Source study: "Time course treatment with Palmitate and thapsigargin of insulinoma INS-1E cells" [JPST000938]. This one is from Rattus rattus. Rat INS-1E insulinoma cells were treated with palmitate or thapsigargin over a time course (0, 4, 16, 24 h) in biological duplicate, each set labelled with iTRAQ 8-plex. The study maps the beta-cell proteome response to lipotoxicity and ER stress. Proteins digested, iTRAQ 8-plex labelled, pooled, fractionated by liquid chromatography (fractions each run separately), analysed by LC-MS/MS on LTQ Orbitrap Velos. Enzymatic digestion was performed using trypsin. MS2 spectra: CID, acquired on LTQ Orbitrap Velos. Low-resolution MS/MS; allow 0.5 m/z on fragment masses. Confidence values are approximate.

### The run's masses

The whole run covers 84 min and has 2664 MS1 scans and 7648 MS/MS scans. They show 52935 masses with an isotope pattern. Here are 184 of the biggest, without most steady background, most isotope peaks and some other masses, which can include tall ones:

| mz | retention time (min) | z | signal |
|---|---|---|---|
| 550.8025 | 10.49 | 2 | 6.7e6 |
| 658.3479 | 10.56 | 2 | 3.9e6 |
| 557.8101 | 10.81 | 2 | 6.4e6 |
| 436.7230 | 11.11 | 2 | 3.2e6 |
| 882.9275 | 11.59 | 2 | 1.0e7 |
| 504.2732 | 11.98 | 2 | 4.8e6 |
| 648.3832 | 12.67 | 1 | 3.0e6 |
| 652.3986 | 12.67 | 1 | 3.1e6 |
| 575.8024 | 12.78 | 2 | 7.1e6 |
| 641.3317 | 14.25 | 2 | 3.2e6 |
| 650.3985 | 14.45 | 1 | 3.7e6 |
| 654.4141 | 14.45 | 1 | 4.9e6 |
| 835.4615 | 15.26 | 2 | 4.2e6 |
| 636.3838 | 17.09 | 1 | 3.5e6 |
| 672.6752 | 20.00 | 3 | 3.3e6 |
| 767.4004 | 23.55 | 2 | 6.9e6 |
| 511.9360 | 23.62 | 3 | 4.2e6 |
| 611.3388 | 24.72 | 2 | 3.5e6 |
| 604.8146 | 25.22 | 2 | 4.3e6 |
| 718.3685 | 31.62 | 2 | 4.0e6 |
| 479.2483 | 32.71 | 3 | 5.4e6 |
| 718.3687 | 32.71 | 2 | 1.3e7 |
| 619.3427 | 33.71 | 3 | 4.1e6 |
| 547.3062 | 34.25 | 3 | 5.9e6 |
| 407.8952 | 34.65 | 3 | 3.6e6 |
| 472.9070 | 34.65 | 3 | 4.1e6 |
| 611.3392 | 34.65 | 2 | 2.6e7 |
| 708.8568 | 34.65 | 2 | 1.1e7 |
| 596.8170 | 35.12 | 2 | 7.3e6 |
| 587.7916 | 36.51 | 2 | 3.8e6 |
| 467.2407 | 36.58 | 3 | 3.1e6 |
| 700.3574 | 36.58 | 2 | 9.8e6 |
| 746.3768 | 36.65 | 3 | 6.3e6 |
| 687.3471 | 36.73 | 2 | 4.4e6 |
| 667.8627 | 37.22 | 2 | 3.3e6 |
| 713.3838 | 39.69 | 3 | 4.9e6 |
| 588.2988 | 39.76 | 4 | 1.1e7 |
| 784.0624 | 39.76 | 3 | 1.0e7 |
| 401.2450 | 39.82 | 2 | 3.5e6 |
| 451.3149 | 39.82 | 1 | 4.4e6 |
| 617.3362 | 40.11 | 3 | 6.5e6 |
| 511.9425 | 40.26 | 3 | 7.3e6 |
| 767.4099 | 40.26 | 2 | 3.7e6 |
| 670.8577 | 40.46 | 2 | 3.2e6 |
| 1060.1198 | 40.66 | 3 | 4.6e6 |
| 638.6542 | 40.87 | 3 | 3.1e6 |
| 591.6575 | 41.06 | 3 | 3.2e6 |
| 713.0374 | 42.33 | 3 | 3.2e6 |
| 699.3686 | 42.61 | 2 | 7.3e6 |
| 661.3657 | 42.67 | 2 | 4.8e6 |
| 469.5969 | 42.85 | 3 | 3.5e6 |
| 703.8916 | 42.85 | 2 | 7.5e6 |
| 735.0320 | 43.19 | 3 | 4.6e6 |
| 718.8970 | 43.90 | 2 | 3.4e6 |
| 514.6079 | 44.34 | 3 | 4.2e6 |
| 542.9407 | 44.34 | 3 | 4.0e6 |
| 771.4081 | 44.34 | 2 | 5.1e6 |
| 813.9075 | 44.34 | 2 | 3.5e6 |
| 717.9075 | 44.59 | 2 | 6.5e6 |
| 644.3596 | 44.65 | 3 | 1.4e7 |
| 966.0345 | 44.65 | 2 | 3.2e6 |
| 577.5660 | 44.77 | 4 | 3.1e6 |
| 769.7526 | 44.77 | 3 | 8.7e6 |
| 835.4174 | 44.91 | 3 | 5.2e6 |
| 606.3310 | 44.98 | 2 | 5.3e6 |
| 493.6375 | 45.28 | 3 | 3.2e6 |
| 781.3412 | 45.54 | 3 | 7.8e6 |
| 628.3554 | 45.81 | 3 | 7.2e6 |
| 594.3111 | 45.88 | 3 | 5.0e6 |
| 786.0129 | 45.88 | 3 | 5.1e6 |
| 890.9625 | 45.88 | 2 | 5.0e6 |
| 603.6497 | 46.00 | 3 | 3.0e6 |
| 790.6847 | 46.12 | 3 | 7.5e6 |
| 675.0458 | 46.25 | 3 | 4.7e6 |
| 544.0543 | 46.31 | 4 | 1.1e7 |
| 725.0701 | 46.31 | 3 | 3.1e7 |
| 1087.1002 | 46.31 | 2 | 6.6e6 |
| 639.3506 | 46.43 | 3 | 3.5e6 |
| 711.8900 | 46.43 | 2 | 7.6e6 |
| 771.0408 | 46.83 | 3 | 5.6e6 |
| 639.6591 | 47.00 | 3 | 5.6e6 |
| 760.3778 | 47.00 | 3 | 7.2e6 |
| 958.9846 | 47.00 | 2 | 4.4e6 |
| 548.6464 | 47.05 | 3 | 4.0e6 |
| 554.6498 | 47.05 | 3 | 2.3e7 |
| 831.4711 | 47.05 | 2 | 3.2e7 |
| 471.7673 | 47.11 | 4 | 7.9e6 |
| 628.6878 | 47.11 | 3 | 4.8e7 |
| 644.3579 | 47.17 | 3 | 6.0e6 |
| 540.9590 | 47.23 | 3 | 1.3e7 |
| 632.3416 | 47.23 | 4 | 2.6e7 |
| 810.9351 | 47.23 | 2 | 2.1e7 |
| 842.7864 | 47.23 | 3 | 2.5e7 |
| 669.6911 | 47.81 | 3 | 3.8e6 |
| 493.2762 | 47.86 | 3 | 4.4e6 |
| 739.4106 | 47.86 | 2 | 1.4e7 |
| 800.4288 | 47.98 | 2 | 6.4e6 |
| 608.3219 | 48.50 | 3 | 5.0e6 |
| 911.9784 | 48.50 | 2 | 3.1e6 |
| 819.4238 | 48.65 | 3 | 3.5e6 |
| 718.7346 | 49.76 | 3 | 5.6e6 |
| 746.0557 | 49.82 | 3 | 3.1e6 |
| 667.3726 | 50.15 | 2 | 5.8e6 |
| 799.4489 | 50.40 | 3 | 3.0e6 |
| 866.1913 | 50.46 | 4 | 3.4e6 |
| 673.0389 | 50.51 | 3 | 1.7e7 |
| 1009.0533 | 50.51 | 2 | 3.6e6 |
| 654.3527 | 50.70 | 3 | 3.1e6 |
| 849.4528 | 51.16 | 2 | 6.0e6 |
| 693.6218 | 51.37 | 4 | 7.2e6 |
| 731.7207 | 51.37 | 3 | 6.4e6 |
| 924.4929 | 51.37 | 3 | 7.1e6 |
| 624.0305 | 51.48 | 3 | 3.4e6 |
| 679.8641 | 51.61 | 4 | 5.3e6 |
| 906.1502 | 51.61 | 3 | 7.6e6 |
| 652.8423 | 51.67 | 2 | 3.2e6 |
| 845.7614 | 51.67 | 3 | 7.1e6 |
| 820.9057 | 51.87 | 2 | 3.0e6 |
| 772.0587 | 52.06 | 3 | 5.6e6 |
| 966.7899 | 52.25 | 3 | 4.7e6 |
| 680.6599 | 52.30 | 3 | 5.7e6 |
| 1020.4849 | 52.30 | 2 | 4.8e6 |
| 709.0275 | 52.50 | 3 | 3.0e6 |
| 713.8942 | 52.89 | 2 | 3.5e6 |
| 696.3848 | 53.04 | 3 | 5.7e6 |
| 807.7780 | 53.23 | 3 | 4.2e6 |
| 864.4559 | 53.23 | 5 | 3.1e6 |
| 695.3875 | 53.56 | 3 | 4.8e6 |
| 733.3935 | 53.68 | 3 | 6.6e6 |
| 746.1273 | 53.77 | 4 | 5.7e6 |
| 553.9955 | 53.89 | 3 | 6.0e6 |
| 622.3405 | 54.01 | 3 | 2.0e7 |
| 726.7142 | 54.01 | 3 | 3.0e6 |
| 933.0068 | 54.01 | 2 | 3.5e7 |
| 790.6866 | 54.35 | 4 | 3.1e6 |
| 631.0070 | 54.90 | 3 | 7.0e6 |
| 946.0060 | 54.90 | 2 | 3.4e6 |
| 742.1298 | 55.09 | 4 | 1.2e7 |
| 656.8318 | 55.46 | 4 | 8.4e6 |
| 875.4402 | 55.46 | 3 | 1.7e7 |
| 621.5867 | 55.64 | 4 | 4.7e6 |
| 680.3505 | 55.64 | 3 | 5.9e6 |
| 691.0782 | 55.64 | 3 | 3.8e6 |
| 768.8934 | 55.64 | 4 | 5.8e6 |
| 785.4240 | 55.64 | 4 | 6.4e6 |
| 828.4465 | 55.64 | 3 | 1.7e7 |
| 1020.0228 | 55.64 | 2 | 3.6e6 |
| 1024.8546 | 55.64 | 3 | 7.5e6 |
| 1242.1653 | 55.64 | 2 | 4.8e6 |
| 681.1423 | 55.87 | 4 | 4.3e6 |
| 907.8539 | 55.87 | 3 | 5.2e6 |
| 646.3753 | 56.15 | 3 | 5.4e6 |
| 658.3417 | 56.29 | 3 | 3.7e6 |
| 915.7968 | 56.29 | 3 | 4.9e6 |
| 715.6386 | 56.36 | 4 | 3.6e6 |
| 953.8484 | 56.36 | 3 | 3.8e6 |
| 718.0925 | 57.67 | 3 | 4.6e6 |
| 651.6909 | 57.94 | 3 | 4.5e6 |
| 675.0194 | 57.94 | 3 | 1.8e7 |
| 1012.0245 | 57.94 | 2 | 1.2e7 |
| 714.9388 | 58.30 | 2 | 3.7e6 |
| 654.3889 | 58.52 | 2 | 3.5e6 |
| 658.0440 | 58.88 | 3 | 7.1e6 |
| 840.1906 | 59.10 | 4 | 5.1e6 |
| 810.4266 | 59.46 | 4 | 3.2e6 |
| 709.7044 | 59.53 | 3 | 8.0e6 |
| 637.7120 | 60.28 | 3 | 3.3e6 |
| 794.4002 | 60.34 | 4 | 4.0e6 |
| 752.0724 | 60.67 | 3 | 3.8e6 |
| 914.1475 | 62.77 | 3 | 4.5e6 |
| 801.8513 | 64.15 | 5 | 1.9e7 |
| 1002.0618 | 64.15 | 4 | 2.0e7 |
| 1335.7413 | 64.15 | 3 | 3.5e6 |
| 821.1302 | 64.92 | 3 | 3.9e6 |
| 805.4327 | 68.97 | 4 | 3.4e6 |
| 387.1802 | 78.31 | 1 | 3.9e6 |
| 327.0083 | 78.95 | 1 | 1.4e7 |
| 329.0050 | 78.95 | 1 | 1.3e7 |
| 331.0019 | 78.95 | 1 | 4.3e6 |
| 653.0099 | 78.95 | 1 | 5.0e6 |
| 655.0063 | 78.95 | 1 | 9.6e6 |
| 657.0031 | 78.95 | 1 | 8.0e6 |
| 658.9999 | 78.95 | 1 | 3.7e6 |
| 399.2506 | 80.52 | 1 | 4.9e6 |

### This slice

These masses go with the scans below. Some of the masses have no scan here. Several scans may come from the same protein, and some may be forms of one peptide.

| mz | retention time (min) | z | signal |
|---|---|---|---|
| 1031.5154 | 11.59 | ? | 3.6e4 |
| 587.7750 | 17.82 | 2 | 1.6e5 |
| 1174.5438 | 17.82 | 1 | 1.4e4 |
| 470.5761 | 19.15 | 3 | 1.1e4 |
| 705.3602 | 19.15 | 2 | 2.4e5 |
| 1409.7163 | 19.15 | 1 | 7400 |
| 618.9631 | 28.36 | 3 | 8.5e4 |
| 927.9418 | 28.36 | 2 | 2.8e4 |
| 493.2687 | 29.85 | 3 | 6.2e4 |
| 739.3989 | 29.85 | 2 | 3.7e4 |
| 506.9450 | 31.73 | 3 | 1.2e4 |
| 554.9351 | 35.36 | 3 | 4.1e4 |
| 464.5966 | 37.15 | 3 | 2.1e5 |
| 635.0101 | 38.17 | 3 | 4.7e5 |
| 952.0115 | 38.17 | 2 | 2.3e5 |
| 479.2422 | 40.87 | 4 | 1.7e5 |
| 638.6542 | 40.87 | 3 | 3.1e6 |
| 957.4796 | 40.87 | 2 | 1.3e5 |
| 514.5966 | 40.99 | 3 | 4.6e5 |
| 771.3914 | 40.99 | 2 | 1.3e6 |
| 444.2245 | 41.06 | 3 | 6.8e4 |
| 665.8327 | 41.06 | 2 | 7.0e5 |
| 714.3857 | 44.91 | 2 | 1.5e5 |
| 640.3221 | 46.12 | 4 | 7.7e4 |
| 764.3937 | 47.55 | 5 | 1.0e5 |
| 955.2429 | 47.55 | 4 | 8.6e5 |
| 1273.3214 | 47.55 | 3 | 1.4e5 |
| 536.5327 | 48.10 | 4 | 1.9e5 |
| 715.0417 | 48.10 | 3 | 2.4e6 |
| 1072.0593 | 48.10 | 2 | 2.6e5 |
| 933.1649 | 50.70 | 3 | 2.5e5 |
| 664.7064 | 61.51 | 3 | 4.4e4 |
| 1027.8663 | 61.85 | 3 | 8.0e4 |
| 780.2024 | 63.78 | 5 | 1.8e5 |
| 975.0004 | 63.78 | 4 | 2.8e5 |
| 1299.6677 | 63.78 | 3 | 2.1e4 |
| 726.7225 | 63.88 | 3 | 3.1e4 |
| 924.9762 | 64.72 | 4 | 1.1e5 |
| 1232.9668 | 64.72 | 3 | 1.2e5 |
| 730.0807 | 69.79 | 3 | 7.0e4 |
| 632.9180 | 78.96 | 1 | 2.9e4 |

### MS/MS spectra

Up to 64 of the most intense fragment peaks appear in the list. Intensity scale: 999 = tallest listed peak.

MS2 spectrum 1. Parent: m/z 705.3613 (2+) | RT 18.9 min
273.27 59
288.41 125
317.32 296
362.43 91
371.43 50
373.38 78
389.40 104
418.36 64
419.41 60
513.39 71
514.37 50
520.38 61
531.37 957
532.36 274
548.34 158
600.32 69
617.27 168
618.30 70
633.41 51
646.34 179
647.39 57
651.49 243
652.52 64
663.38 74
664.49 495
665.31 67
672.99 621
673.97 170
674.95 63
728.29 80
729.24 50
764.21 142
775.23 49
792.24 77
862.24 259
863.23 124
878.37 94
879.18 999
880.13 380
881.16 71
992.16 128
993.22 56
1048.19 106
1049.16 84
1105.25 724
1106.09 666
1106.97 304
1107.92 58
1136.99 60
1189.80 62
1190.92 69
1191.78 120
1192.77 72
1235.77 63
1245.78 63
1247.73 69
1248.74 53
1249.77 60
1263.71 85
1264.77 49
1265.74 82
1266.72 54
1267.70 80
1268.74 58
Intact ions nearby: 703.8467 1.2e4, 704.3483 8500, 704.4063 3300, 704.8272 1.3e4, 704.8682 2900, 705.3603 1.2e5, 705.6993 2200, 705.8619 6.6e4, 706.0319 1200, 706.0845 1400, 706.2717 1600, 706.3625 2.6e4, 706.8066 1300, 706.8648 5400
Likeliest peptide: (+304.21)-GGESEDISGVR
Probability: 0.99
Peak labels: b6 (879.18) | y5 (531.37) | b6 M+1 (880.13) | y5 M+1 (532.36) | y8 (862.24) | y6 (646.34) | b4-H2O (617.27) | b3 (548.34) | b5 (764.21) | b7 (992.16) | y8 M+1 (863.23) | y10 (1048.19) | y10 M+1 (1049.16) | b4-H2O M+1 (618.30) | y6 M+1 (647.39) | b7 M+1 (993.22) | y7 (775.23)

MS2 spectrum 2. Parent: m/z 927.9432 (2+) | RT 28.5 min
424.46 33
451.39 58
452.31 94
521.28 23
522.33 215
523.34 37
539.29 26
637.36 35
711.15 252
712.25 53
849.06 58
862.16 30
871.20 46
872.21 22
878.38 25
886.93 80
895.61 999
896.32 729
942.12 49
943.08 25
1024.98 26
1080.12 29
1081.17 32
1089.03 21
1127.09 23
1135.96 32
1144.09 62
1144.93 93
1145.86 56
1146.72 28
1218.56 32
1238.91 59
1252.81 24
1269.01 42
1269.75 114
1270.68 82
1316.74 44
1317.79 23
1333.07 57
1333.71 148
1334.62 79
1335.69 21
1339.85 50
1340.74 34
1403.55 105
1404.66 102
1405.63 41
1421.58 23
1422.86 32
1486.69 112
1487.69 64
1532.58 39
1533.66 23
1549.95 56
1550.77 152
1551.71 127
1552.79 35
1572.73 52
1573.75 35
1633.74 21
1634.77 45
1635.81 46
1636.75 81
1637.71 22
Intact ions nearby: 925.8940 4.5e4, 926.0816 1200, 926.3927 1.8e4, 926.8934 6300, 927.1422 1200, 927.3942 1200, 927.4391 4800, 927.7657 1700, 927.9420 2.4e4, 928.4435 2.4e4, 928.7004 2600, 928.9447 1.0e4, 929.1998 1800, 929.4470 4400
Likeliest peptide: (+304.21)-FSGDC(+57.02)AM(+15.99)EDAK(+304.21)
Probability: 0.99
Peak labels: y5-NH3 (896.32) | b4 (711.15) | y2 (522.33) | b9 (1333.71) | y10 (1403.55) | b1 (452.31) | b9 M+1 (1334.62) | y1 (451.39) | b4 M+1 (712.25) | b5 (871.20) | y2 M+1 (523.34) | y3 (637.36) | a1 (424.46) | b8 (1218.56) | b2 (539.29) | b2-H2O (521.28) | b5 M+1 (872.21)

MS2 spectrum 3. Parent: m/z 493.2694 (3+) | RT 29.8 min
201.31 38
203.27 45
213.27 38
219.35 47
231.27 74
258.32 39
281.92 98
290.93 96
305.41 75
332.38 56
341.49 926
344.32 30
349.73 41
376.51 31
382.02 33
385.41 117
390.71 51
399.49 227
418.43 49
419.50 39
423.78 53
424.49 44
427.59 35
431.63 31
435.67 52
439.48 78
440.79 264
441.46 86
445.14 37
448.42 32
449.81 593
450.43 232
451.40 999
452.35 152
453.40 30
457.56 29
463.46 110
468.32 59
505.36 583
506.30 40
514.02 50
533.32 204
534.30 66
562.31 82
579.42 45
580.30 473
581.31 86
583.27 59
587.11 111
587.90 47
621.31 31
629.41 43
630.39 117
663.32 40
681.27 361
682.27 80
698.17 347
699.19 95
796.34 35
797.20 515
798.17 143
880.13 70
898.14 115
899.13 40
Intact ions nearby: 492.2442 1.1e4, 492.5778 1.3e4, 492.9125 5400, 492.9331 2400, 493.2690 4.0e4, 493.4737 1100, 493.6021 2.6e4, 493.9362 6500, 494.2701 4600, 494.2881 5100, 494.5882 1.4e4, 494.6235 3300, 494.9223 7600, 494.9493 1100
Likeliest peptide: (+304.21)-YDDVTEK(+304.21)
Probability: 0.99
Peak labels: y1 (451.40) | y3++ (341.49) | b5++ (449.81) | b6-H2O++ or y6++ (505.36) | b4 (797.20) | y2 (580.30) | y3 (681.27) | b3 (698.17) | b5-H2O++ (440.79) | b4++ (399.49) | y1 M+1 (452.35) | b4 M+1 (798.17) | b5 (898.14) | y2++ (290.93) | b3 M+1 (699.19) | y2 M+1 (581.31) | y2-H2O (562.31) | y3 M+1 (682.27) | b1 (468.32) | b2 (583.27) | y3-H2O (663.32) | b5 M+1 (899.13)

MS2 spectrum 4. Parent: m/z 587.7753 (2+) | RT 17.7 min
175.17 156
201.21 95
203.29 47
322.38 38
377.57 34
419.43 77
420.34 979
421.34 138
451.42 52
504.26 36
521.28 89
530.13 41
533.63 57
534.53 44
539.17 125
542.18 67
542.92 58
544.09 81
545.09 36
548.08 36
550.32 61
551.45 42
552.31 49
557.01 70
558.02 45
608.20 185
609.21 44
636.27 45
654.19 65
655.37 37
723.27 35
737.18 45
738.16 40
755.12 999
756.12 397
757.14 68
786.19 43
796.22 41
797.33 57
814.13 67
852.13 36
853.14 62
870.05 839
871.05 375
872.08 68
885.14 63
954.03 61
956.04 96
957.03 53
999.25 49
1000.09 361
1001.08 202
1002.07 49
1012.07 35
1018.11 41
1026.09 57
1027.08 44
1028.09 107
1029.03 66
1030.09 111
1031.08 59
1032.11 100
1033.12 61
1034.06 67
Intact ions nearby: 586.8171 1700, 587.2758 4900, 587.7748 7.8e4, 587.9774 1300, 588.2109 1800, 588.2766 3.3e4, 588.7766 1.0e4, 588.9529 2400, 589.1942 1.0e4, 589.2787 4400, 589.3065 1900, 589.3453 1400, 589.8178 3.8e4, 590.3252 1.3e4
Likeliest peptide: (+304.21)-DFSC(+57.02)ADR
Probability: 0.99
Peak labels: y6 (755.12) | b1 (420.34) | y6 M+1 (756.12) | y5 (608.20) | y1 (175.17) | b1 M+1 (421.34) | a2 (539.17) | y4 (521.28) | b3 (654.19) | y6-H2O (737.18) | b3-H2O (636.27) | y5 M+1 (609.21)

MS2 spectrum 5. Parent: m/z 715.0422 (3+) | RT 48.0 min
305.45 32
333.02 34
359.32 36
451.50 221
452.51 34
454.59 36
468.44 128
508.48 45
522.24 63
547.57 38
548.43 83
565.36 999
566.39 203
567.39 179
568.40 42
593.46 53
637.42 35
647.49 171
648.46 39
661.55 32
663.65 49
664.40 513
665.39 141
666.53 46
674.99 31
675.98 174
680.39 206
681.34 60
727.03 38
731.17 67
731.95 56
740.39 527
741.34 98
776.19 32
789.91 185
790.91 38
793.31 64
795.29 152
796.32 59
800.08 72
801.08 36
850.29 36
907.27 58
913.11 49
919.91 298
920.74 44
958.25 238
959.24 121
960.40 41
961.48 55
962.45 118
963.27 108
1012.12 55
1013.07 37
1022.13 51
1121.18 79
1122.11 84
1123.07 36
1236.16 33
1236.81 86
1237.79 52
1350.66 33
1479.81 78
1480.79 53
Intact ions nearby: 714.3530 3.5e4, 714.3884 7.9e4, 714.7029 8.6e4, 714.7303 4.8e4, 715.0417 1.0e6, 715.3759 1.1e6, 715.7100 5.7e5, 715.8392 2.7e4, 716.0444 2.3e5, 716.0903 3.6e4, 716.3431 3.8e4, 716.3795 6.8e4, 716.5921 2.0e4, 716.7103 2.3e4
Likeliest peptide: (+304.21)-YVIDYYDGGEVNK(+304.21)
Probability: 0.99
Peak labels: y2 (565.36) | b10++ (740.39) | y3 (664.40) | y1 (451.50) | b3 (680.39) | y2 M+1 (566.39) | b11++ (789.91) | b9++ (675.98) | b8++ or y3-NH3 (647.49) | b4 (795.29) | y3 M+1 (665.39) | b1 (468.44) | b7 (1236.81) | y2-NH3 (548.43) | b10 (1479.81) | b3 M+1 (681.34) | b4 M+1 (796.32) | y8++ (593.46) | b10 M+1 (1480.79) | b7 M+1 (1237.79) | y6++ (454.59) | y1 M+1 (452.51) | b9 (1350.66) | y9++ (674.99)

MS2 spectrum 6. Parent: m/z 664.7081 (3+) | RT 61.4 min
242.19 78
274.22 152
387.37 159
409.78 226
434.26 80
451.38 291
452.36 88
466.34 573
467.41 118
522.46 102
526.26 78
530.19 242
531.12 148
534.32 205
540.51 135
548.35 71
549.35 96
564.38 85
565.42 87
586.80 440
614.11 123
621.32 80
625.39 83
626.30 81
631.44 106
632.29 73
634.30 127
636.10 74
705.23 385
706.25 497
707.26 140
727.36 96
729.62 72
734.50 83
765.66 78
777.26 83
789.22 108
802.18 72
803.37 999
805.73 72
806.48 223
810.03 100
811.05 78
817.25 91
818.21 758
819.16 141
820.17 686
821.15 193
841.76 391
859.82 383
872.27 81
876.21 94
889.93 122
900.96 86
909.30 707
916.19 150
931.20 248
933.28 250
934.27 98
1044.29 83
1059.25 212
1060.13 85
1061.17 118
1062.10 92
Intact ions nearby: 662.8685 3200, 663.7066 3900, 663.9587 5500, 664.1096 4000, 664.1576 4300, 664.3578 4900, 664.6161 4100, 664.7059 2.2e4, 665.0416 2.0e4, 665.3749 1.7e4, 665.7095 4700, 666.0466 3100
Likeliest peptide: (+304.21)-EAEALLQLNGDFLVR
Probability: 0.99
Peak labels: b12++ (803.37) | b5 (818.21) | b14++ (909.30) | y7 (820.17) | y6 (706.25) | b8++ (586.80) | b4 (705.23) | b13++ (859.82) | y8 (933.28) | b6 (931.20) | b7++ (530.19) | b7 (1059.25) | y4 (534.32) | y7 M+1 (821.15) | b5 M+1 (819.16) | y6 M+1 (707.26) | b3 (634.30) | y8 M+1 (934.27) | b7 M+1 (1060.13) | b1 (434.26) | b11++ (729.62) | y7-H2O (802.18)

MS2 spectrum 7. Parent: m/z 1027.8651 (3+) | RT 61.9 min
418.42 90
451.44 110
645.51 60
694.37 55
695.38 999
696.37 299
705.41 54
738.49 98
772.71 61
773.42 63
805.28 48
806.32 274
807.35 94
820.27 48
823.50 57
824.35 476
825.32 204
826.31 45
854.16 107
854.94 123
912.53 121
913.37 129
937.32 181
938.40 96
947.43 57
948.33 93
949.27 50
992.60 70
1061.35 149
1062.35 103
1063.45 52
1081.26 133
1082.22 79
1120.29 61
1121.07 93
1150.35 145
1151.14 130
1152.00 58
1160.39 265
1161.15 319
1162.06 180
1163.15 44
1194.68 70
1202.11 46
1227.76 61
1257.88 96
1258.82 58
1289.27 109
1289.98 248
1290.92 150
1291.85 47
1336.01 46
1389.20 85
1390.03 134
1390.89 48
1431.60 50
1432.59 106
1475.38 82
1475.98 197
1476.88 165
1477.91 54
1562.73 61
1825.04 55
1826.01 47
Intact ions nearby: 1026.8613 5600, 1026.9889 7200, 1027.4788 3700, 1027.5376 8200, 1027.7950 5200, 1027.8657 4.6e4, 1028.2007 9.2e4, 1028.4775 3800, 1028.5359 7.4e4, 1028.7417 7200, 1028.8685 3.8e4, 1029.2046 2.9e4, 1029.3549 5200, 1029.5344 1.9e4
Likeliest peptide: unknown

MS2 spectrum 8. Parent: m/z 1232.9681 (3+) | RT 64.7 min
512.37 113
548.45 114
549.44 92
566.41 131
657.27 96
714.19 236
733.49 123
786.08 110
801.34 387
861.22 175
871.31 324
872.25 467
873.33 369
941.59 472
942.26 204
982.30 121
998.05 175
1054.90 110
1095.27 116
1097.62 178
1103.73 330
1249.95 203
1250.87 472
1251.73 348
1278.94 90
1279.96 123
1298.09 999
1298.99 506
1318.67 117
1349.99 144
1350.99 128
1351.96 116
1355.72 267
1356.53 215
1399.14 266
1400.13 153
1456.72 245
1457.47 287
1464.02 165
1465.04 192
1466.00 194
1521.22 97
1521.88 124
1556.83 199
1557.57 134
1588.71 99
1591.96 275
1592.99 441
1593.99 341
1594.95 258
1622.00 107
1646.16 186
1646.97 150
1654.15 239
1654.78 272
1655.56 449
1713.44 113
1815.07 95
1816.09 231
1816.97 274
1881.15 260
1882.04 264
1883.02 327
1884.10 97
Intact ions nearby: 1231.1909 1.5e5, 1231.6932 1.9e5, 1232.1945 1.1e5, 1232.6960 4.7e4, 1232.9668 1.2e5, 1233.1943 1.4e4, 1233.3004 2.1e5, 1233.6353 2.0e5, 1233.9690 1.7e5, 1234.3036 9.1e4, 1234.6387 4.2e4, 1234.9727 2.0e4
Likeliest peptide: (+42.01)-SFIPVAEDSDFPIQNLPYGVFSTQSNPK(+304.21)PR
Probability: 0.99
Peak labels: y20++ (1298.09) | y14++ (941.59) | b11 (1250.87) | y4 (801.34) | b11 M+1 (1251.73) | b10 or y27+++ (1103.73) | b16 M+1 (1816.97) | y27++ (1654.78) | y21++ (1355.72) | y22++ (1399.14) | y23++ (1456.72) | b16 (1816.09) | y10 (1466.00) | y15++ (998.05) | y10++ (733.49) | y9 (1318.67) | b28++ (1713.44) | y12 (1622.00) | b14 (1588.71) | y24++ (1521.22) | b6 (657.27)

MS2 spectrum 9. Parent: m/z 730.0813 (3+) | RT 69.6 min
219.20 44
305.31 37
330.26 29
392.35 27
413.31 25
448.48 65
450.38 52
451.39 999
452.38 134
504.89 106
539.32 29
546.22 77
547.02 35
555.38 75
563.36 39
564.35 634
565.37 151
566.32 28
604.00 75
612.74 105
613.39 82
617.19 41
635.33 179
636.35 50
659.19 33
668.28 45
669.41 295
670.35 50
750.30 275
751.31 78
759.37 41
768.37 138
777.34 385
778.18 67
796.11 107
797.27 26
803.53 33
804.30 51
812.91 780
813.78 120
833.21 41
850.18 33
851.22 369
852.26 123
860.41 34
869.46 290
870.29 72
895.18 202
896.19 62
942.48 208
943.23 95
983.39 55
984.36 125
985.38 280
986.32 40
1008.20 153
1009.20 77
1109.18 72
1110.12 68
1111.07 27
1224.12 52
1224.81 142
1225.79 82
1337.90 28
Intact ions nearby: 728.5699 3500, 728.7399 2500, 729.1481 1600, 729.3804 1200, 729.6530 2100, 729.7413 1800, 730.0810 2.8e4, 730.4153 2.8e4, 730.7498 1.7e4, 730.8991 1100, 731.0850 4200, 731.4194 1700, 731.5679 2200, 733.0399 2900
Likeliest peptide: (+304.21)-SFEQVLTDITDAIK(+304.21)
Probability: 0.99
Peak labels: y1 (451.39) | b12++ (812.91) | y2 (564.35) | b11++ (777.34) | y5 (851.22) | b9++ (669.41) | b13++ (869.46) | y4 (750.30) | b5 (895.18) | y3 (635.33) | b6 (1008.20) | y2 M+1 (565.37) | b11-H2O++ or a4 (768.37) | y1 M+1 (452.38) | y5 M+1 (852.26) | b4 (796.11) | b6++ (504.89) | b8++ (612.74) | y4 M+1 (751.31) | b6 M+1 (1009.20) | b7++ (555.38) | b5 M+1 (896.19) | y3 M+1 (636.35) | b3 (668.28) | y3-H2O (617.19) | b13-H2O++ (860.41) | b2 (539.32) | b4 M+1 (797.27)

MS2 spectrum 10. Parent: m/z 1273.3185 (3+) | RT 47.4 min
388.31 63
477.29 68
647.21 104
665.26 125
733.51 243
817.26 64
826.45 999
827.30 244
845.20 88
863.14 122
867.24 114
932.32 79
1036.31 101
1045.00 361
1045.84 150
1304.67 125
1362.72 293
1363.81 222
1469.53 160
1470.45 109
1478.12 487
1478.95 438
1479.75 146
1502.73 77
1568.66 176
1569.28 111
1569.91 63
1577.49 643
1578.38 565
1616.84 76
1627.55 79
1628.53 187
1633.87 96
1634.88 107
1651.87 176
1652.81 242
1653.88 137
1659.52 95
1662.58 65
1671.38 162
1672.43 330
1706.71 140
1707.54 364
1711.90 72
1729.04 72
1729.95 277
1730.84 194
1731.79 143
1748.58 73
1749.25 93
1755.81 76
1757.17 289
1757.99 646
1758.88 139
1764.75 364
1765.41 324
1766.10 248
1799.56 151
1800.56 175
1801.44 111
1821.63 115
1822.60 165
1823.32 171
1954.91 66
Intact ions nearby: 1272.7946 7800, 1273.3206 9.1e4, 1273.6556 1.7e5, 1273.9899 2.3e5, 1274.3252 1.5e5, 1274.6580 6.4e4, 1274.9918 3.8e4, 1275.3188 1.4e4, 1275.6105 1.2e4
Likeliest peptide: (+304.21)-TASTPTPPQTGGSLEPQPN(+0.98)GESPQVAVIIRPDDR
Probability: 0.90
Peak labels: y30++ (1577.49) | y28++ (1478.12) | b31++ (1707.54) | b32++ (1764.75) | y19++ (1045.00) | b15 (1729.95) | y13++ (733.51) | b15 M+1 (1730.84) | y15 (1651.87) | b33++ (1822.60) | y32++ (1671.38) | y33++ (1706.71) | b4 (665.26) | y15-NH3 (1634.88) | y15-H2O (1633.87) | b32-H2O++ (1755.81) | b15-H2O (1711.90) | b2 (477.29) | b17 (1954.91) | y32-H2O++ (1662.58) | y3-NH3 (388.31)

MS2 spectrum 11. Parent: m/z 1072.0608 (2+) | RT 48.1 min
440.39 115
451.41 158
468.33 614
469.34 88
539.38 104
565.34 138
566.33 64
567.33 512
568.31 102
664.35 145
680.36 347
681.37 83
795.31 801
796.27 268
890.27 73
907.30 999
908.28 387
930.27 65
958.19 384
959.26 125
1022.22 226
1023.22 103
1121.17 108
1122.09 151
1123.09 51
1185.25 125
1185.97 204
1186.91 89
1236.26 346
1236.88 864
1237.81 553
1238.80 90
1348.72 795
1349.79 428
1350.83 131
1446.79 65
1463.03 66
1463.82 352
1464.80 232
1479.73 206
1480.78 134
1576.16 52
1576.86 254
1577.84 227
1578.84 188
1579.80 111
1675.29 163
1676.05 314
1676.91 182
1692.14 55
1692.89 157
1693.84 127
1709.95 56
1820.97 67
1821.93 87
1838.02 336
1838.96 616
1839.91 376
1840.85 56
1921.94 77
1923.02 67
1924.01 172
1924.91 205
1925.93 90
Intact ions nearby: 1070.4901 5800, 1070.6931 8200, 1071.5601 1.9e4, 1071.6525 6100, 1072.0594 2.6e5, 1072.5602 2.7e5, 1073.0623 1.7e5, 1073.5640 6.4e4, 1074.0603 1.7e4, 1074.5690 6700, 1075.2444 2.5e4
The same neutral mass as scan 5, at another charge and at about the same time. Shared peaks include that scan's b1, b3, b4, b7, b10, y1, y2 and y3.
Likeliest peptide: (+304.21)-YVIDYYDGGEVNK(+304.21)
Probability: 0.99
Peak labels: y6 (907.30) | b7 (1236.88) | b4 (795.31) | y9 (1348.72) | b1 (468.33) | b7 M+1 (1237.81) | b2 (567.33) | y9 M+1 (1349.79) | y6 M+1 (908.28) | y10 (1463.82) | b3 (680.36) | y12 (1676.05) | b4 M+1 (796.27) | y11 (1576.86) | y10 M+1 (1464.80) | y11 M+1 (1577.84) | b10 (1479.73) | y12 M+1 (1676.91) | y1 (451.41) | b12 (1692.89) | y3 (664.35) | y2 (565.34) | b10 M+1 (1480.78) | b12 M+1 (1693.84) | a1 (440.39) | a2 (539.38) | b2 M+1 (568.31) | b1 M+1 (469.34) | b3 M+1 (681.37) | y10-NH3 (1446.79) | y2 M+1 (566.33)

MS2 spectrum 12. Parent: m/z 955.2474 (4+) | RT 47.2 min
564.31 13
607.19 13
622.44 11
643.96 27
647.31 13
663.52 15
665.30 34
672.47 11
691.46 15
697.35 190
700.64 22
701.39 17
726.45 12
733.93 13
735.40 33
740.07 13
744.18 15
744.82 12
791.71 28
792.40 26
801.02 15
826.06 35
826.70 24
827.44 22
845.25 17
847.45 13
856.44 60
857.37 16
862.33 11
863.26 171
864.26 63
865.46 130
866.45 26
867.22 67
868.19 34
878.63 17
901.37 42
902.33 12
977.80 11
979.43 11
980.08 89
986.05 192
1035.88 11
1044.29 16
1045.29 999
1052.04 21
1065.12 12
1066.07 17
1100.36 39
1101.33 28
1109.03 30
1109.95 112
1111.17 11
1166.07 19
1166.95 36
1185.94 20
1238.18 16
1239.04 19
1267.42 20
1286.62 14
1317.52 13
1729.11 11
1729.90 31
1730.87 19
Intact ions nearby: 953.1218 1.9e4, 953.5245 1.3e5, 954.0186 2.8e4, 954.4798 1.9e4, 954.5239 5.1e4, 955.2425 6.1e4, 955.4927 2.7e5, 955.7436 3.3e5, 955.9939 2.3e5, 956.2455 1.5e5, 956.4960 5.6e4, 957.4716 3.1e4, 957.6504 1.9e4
Same neutral mass as scan 10, in a different charge state and at about the same time. Shared peaks include scan 10's b4, b15 and y19++.
Likeliest peptide: (+304.21)-TASTPTPPQTGGSLEPQPN(+0.98)GESPQVAVIIRPDDR
Probability: 0.50
Lower-ranked matches: (+304.21)-TASTPTPPQTGGSLEPQPNGESPQVAVIIRPDDR isolated at M+1 [0.20]; (+304.21)-TASTPTPPQTGGSLEPQPNGESPQ(+0.98)VAVIIRPDDR [0.15]; something unlisted [0.15]
Peak labels (top candidate): y19++ (1045.29) | y28+++ (986.05) | y19+++ (697.35) | b6 (863.26) | b15++ (865.46) | y20++ (1109.95) | y28-H2O+++ (980.08) | b6 M+1 (864.26) | b4 (665.30) | b15 (1729.90) | b10++ (643.96) | y15++ (826.70) | y30+++ (1052.04) | b15 M+1 (1730.87)

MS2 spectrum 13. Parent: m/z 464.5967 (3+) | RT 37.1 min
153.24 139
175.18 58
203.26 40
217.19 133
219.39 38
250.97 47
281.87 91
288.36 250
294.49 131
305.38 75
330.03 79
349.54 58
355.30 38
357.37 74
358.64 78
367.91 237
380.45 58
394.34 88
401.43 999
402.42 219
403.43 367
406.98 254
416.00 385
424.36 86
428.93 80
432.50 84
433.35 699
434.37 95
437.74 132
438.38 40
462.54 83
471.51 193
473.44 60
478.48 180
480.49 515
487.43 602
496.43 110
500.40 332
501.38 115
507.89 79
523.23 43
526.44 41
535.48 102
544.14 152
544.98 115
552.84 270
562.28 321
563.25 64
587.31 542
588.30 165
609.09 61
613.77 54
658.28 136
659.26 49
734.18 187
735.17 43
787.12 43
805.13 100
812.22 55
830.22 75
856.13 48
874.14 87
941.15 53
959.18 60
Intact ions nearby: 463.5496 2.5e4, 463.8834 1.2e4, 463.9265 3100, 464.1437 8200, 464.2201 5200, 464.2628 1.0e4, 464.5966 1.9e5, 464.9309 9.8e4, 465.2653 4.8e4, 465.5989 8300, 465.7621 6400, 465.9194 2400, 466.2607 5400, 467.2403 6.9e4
Likeliest peptide: (+304.21)-QQPAGRAGFR
Probability: 0.35
Lower-ranked matches: something unlisted [0.65]
Peak labels: b1 (433.35) | y9++ (480.49) | y8++ (416.00) | y7++ (367.91) | y7 (734.18) | b2-NH3 (544.14) | b3 (658.28) | b1 M+1 (434.37) | y1 (175.18) | b3 M+1 (659.26) | y7 M+1 (735.17)

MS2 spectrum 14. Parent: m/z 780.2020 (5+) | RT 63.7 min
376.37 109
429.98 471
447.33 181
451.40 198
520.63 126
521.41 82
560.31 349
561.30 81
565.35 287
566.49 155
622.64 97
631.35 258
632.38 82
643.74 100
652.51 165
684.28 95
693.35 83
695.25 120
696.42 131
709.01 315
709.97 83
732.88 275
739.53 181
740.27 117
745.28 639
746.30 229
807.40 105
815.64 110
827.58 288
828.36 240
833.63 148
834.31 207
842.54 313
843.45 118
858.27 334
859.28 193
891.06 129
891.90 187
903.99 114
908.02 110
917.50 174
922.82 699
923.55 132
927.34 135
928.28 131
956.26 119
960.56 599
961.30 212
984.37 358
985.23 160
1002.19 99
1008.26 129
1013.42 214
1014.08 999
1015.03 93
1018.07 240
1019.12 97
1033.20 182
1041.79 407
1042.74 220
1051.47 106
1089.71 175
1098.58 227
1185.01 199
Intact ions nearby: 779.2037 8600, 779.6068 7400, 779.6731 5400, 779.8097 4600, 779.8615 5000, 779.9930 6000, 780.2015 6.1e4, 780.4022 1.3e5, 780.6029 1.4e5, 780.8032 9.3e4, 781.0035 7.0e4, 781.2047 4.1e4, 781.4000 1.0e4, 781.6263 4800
Likeliest peptide: (+304.21)-AAIANLC(+57.02)IGDLITAIDGEDTSSM(+15.99)THLEAQNK(+304.21)
Probability: 0.99
Peak labels: y25+++ (1014.08) | y23+++ (922.82) | b5 (745.28) | y24+++ (960.56) | y16++ (1041.79) | y15++ (984.37) | b3 (560.31) | b6 (858.27) | b11++ (709.01) | y2 (565.35) | b4 (631.35) | b5 M+1 (746.30) | y17++ (1098.58) | y1 (451.40) | b6 M+1 (859.28) | b2 or y5++ (447.33) | y27+++ or y17-H2O++ (1089.71) | y9++ (696.42) | b15++ (908.02) | b1 (376.37) | y3 (693.35) | b4 M+1 (632.38) | b3 M+1 (561.30)

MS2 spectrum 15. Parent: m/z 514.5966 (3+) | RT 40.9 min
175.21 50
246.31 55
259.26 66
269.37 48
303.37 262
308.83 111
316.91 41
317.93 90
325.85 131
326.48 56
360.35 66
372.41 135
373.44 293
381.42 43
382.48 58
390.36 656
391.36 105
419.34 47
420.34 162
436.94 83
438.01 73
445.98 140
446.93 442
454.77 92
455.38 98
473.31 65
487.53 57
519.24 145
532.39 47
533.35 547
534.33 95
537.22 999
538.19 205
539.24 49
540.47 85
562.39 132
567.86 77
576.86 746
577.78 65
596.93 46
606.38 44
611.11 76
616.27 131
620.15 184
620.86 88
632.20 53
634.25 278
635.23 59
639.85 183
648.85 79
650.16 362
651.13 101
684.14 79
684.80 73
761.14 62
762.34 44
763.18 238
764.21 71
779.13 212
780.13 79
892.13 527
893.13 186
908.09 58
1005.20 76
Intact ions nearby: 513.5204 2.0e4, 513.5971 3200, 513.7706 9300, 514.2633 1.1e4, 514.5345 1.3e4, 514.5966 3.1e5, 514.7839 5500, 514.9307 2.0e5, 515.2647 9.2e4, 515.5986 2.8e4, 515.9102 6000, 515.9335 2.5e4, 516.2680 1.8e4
Likeliest peptide: (+304.21)-DITEEIM(+15.99)SGAR
Probability: 0.99
Peak labels: y5 (537.22) | b7++ (576.86) | y7++ or y4 (390.36) | b2 (533.35) | b5++ (446.93) | y6 (650.16) | b3 (634.25) | b4 (763.18) | y7 (779.13) | y5 M+1 (538.19) | b8++ (620.15) | b9-H2O++ (639.85) | b1 (420.34) | y6++ (325.85) | b3-H2O (616.27) | y6 M+1 (651.13) | b2 M+1 (534.33) | y8++ (454.77) | y7 M+1 (780.13) | b9++ (648.85) | b7-H2O++ (567.86) | b4 M+1 (764.21) | b3 M+1 (635.23) | y1 (175.21) | a3 (606.38)

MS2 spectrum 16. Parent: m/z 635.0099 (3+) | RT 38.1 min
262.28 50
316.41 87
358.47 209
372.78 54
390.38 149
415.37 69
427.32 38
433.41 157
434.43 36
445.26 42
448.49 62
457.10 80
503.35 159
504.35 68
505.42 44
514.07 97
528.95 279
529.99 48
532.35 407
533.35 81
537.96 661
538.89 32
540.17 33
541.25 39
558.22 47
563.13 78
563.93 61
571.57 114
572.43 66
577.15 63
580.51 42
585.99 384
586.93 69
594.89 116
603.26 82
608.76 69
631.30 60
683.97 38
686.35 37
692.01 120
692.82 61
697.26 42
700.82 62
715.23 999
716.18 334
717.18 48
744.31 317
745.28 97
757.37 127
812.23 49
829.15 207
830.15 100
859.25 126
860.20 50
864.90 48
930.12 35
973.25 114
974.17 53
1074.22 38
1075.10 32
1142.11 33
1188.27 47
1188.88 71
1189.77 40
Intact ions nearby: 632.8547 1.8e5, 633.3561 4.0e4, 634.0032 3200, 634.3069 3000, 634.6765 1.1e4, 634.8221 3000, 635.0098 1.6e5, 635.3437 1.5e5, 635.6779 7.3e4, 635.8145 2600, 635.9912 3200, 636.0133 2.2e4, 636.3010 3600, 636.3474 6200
Likeliest peptide: (+304.21)-QVVIDNTNPDIQSR
Probability: 0.99
Peak labels: y6 (715.23) | b7++ (537.96) | b2 (532.35) | b8-H2O++ (585.99) | y6 M+1 (716.18) | b4 (744.31) | b7-H2O++ (528.95) | y6++ (358.47) | y7 (829.15) | y4 (503.35) | y3 (390.38) | b11++ (757.37) | b5 (859.25) | b10-H2O++ (692.01) | b8++ (594.89) | b6 (973.25) | y7 M+1 (830.15) | b4 M+1 (745.28) | b3++ (316.41) | a3 (603.26) | b2 M+1 (533.35) | y7++ (415.37) | b10++ (700.82) | b3 (631.30) | b6 M+1 (974.17) | b5 M+1 (860.20) | b13++ (864.90) | y6-H2O (697.26) | y12++ (686.35)

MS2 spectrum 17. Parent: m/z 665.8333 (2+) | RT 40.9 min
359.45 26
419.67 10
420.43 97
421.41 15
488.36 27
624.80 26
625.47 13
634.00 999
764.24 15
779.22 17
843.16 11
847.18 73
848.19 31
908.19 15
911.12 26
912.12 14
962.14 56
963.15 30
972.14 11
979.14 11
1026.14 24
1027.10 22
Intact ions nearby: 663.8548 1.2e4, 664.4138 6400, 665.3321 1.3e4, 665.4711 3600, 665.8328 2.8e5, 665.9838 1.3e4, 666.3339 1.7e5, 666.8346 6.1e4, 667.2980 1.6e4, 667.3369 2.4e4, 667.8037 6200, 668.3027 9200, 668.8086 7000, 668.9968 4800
Likeliest peptide: (+304.21)-DM(+15.99)FEEALR
Probability: 0.90
Peak labels: b1 (420.43) | y4 (488.36) | y7 (911.12) | b1 M+1 (421.41) | y7 M+1 (912.12)

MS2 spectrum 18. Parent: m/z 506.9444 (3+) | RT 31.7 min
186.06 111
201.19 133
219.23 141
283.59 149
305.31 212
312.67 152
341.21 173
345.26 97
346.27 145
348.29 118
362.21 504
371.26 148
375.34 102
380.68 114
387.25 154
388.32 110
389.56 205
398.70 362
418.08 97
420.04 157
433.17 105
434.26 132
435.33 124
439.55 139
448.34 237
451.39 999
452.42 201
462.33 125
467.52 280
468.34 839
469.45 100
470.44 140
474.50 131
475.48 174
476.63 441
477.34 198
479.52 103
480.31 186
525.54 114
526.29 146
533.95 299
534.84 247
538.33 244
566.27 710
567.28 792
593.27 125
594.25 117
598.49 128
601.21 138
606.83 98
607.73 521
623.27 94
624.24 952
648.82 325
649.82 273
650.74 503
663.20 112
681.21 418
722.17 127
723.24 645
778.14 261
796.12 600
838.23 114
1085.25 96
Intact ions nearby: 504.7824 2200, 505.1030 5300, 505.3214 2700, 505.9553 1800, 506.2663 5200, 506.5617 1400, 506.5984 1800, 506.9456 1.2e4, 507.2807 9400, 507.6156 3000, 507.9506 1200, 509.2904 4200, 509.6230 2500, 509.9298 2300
Likeliest peptide: (+304.21)-YVGVDDDK(+304.21)
Probability: 0.99
Peak labels: y1 (451.39) | b3 (624.24) | b1 or b6-H2O++ (468.34) | b2 (567.28) | y2 (566.27) | b4 (723.24) | y4 (796.12) | b4++ (362.21) | y6++ (476.63) | y3 (681.21) | y4++ (398.70) | y5++ (448.34) | y1 M+1 (452.42) | y3++ (341.21) | b5++ (420.04) | y2++ (283.59) | y7++ (526.29) | y1-NH3 (434.26) | b5 (838.23) | y3-H2O (663.20) | y1-H2O (433.17)

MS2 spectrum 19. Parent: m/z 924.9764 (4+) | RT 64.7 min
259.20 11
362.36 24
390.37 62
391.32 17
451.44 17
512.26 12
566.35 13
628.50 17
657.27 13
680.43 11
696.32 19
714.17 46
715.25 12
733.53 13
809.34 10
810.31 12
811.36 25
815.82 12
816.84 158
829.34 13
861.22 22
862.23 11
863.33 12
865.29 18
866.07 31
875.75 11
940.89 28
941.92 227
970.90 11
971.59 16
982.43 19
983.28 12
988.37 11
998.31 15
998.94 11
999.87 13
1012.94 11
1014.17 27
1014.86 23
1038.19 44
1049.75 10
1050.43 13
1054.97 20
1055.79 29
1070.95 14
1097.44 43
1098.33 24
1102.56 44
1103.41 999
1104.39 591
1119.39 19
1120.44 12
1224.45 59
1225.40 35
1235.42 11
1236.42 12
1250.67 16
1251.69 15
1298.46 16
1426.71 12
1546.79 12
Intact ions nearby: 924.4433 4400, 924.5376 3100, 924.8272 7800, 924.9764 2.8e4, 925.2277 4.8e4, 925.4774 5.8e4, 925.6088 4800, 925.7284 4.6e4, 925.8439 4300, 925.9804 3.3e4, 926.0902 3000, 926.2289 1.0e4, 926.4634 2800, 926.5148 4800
Likeliest peptide: (+42.01)-SFIPVAEDSDFPIQNLPYGVFSTQSNPK(+304.21)PR
Probability: 0.90
Peak labels: b10 or y27+++ (1103.41) | y14++ (941.92) | y19+++ (816.84) | b3 (390.37) | y25+++ (1038.19) | y24+++ (1014.17) | y12++ (811.36) | a3 (362.36) | b3 M+1 (391.32)

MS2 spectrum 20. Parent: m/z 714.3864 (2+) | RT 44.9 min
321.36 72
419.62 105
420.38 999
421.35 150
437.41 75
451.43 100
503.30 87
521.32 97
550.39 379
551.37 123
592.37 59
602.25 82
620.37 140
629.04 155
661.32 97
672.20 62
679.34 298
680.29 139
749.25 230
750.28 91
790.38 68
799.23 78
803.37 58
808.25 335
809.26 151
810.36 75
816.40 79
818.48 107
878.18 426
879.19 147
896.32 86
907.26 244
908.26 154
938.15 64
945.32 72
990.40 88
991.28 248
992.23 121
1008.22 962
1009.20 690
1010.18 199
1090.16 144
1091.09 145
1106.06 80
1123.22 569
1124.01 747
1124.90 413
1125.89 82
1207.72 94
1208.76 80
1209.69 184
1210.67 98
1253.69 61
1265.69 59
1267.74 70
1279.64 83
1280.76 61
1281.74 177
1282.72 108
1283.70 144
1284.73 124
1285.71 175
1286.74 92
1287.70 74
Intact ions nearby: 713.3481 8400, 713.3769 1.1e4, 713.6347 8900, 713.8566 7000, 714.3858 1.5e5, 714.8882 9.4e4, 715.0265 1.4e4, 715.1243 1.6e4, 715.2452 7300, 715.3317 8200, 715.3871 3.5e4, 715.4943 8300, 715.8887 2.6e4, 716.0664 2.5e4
Likeliest peptide: (+304.21)-DTVEEIVYR
Probability: 0.99
Peak labels: b1 (420.38) | y8 (1008.22) | y8 M+1 (1009.20) | b5 (878.18) | y4 (550.39) | y6 (808.25) | y5 (679.34) | b6 (991.28) | y7 (907.26) | b4 (749.25) | y7 M+1 (908.26) | y6 M+1 (809.26) | b1 M+1 (421.35) | b5 M+1 (879.19) | b3 (620.37) | y5 M+1 (680.29) | y4 M+1 (551.37) | b6 M+1 (992.23) | b2 (521.32) | b4 M+1 (750.28) | y8-H2O (990.40) | b2-H2O (503.30) | b3-H2O (602.25) | y6-H2O (790.38) | b8 (1253.69) | a3 (592.37)

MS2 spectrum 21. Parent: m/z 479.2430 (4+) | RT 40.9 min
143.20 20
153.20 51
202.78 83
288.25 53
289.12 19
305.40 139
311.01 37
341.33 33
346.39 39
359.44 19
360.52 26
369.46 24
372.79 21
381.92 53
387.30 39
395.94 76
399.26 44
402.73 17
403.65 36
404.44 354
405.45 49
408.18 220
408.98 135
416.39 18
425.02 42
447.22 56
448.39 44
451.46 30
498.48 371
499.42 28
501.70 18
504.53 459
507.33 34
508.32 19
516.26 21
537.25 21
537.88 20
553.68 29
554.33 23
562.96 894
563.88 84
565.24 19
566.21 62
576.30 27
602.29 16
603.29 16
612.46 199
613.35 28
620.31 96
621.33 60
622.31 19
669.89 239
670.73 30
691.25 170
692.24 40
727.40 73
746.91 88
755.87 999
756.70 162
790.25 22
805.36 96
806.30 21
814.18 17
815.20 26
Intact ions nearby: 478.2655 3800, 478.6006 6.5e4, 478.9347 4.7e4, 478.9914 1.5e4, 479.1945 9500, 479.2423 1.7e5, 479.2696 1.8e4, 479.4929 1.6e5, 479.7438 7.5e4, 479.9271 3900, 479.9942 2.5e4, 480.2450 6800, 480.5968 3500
Likeliest peptide: (+304.21)-VGDDVEFEVSSDRR
Probability: 0.99
Peak labels: y13++ (755.87) | y9++ (562.96) | y13+++ (504.53) | y8++ (498.48) | b1 (404.44) | y11++ (669.89) | y10++ (612.46) | b4 or b10++ (691.25) | y5 (620.31) | y13-H2O++ (746.91) | b1++ (202.78) | y12++ (727.40) | b1 M+1 (405.45) | b3 (576.30) | y4-NH3 (516.26)

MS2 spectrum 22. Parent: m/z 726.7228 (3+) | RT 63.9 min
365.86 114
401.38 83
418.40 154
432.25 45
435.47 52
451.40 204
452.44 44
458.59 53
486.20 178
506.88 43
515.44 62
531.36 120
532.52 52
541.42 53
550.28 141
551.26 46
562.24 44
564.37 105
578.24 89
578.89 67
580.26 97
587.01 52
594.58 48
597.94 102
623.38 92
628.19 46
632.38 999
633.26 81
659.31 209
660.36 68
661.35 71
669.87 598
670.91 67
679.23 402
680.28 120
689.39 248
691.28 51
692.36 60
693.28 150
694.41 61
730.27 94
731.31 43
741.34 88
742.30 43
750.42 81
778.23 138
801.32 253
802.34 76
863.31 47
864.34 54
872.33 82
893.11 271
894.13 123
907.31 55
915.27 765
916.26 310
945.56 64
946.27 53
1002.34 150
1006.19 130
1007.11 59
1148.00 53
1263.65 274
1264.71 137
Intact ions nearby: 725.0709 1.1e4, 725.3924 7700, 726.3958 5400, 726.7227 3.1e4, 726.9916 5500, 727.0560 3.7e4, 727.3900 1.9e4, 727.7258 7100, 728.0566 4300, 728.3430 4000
Likeliest peptide: (+304.21)-LLQAANPC(+57.02)LDVEDFLR
Probability: 0.99
Peak labels: y10++ (632.38) | b6 (915.27) | y5 (679.23) | b6 M+1 (916.26) | y10 (1263.65) | y7 (893.11) | b5 (801.32) | y11++ (689.39) | b3 (659.31) | b15++ (1002.34) | y4 (550.28) | y6 (778.23) | y10 M+1 (1264.71) | y7 M+1 (894.13) | y5 M+1 (680.28) | b2 (531.36) | b4++ (365.86) | b4 (730.27) | y10-H2O++ (623.38) | b11-H2O++ (741.34) | b5++ (401.38) | b11++ (750.42) | b5 M+1 (802.34) | y5-H2O (661.35) | b3 M+1 (660.36) | b2 M+1 (532.52) | b13-H2O++ (863.31) | y4 M+1 (551.26) | b4 M+1 (731.31)

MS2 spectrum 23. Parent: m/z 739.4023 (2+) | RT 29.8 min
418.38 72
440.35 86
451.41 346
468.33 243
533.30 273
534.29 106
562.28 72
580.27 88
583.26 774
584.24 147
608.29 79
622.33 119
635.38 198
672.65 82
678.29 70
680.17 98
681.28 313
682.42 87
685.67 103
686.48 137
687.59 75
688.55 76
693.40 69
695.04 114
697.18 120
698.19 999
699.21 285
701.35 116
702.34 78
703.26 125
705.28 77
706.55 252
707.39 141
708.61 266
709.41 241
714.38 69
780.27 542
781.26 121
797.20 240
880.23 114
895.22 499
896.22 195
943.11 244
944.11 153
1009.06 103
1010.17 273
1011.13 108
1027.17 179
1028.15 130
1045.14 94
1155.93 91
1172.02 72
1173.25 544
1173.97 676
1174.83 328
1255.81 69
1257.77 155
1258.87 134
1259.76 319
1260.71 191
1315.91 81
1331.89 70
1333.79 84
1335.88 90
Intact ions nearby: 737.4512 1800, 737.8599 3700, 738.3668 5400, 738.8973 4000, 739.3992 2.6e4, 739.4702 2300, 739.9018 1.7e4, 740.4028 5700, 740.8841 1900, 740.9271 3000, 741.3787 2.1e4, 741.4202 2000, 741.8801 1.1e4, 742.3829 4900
The same neutral mass as scan 3, at another charge and at about the same time. Recurring here: that scan's b1, b2, b3, b4, y1, y2 and y3.
Likeliest peptide: (+304.21)-YDDVTEK(+304.21)
Probability: 0.99
Peak labels: b3 (698.19) | b2 (583.26) | y4 (780.27) | y5 (895.22) | y1 (451.41) | y3 (681.28) | b3 M+1 (699.21) | b1 (468.33) | b4 (797.20) | y5 M+1 (896.22) | b6 (1027.17) | b2 M+1 (584.24) | b6 M+1 (1028.15) | y4 M+1 (781.26) | b5-H2O (880.23) | b3-H2O (680.17) | y2 (580.27) | y3 M+1 (682.42) | y2-H2O (562.28)

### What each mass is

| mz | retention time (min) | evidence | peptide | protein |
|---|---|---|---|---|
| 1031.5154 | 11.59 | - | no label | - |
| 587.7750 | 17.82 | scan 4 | (+304.21)-DFSC(+57.02)ADR | Pnkp |
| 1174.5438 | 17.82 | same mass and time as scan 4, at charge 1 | (+304.21)-DFSC(+57.02)ADR | Pnkp |
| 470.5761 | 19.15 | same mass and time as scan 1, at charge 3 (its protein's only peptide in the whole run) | (+304.21)-GGESEDISGVR | Acbd5 (rests on one peptide) |
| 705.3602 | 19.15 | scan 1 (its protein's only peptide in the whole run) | (+304.21)-GGESEDISGVR | Acbd5 (rests on one peptide) |
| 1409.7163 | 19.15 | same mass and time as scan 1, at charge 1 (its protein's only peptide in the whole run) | (+304.21)-GGESEDISGVR | Acbd5 (rests on one peptide) |
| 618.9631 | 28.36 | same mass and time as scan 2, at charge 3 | (+304.21)-FSGDC(+57.02)AM(+15.99)EDAK(+304.21) | Dpp3 |
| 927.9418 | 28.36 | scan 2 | (+304.21)-FSGDC(+57.02)AM(+15.99)EDAK(+304.21) | Dpp3 |
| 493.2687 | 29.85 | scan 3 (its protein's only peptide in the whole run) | (+304.21)-YDDVTEK(+304.21) | Bcap31 (rests on one peptide) |
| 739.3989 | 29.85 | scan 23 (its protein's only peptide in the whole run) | (+304.21)-YDDVTEK(+304.21) | Bcap31 (rests on one peptide) |
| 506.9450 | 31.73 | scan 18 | (+304.21)-YVGVDDDK(+304.21) | Ddx18 |
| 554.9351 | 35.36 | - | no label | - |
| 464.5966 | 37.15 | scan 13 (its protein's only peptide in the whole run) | (+304.21)-QQPAGRAGFR (only a guess) | Elavl2, if the peptide is right (rests on one peptide) |
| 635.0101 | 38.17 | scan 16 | (+304.21)-QVVIDNTNPDIQSR | Pnkp |
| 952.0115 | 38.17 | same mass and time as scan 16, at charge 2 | (+304.21)-QVVIDNTNPDIQSR | Pnkp |
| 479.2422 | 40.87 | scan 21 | (+304.21)-VGDDVEFEVSSDRR | Csde1 |
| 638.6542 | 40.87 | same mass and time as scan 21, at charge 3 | (+304.21)-VGDDVEFEVSSDRR | Csde1 |
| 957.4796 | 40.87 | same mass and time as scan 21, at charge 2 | (+304.21)-VGDDVEFEVSSDRR | Csde1 |
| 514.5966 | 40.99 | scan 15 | (+304.21)-DITEEIM(+15.99)SGAR | Eif4g1 |
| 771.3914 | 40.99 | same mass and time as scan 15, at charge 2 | (+304.21)-DITEEIM(+15.99)SGAR | Eif4g1 |
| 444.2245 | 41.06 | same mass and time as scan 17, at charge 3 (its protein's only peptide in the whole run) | (+304.21)-DM(+15.99)FEEALR | Mcm4 (rests on one peptide) |
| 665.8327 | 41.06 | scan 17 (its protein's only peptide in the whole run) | (+304.21)-DM(+15.99)FEEALR | Mcm4 (rests on one peptide) |
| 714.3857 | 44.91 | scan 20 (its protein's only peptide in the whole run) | (+304.21)-DTVEEIVYR | Chd1l (rests on one peptide) |
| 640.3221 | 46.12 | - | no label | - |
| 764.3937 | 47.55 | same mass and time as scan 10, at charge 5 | (+304.21)-TASTPTPPQTGGSLEPQPN(+0.98)GESPQVAVIIRPDDR | Eif4g1 |
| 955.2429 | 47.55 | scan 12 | (+304.21)-TASTPTPPQTGGSLEPQPN(+0.98)GESPQVAVIIRPDDR (modification uncertain) | Eif4g1 |
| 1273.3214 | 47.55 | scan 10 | (+304.21)-TASTPTPPQTGGSLEPQPN(+0.98)GESPQVAVIIRPDDR | Eif4g1 |
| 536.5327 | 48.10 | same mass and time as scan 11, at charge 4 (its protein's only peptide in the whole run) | (+304.21)-YVIDYYDGGEVNK(+304.21) | Hccs (rests on one peptide) |
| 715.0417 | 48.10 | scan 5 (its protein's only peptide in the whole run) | (+304.21)-YVIDYYDGGEVNK(+304.21) | Hccs (rests on one peptide) |
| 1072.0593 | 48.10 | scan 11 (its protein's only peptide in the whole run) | (+304.21)-YVIDYYDGGEVNK(+304.21) | Hccs (rests on one peptide) |
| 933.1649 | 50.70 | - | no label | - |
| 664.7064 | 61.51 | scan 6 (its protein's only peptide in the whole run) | (+304.21)-EAEALLQLNGDFLVR | Shc1 (rests on one peptide) |
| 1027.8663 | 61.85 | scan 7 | no label | - |
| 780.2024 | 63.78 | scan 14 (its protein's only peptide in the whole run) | (+304.21)-AAIANLC(+57.02)IGDLITAIDGEDTSSM(+15.99)THLEAQNK(+304.21) | Pdlim1 (rests on one peptide) |
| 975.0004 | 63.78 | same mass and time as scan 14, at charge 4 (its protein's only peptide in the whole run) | (+304.21)-AAIANLC(+57.02)IGDLITAIDGEDTSSM(+15.99)THLEAQNK(+304.21) | Pdlim1 (rests on one peptide) |
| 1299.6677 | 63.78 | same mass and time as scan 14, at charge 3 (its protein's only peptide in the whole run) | (+304.21)-AAIANLC(+57.02)IGDLITAIDGEDTSSM(+15.99)THLEAQNK(+304.21) | Pdlim1 (rests on one peptide) |
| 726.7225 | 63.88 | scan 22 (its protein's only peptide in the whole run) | (+304.21)-LLQAANPC(+57.02)LDVEDFLR | Zcchc12 (rests on one peptide) |
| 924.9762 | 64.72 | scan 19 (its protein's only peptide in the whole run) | (+42.01)-SFIPVAEDSDFPIQNLPYGVFSTQSNPK(+304.21)PR | Fah (rests on one peptide) |
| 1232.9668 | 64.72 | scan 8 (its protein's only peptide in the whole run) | (+42.01)-SFIPVAEDSDFPIQNLPYGVFSTQSNPK(+304.21)PR | Fah (rests on one peptide) |
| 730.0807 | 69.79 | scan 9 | (+304.21)-SFEQVLTDITDAIK(+304.21) | Dclk1 |
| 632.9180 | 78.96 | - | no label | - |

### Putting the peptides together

- Scans 4 and 16: 2 peptides of Bifunctional polynucleotide phosphatase/kinase (Pnkp, Q6AXV0, Rattus norvegicus). These scans cover residues 304-310 and 417-430 of its 522 residues.
- Scans 10, 12 and 15: 2 peptides of Eukaryotic translation initiation factor 4 gamma 1 (Eif4g1, D3ZU13, Rattus norvegicus). These scans cover residues 198-242 of its 1599 residues.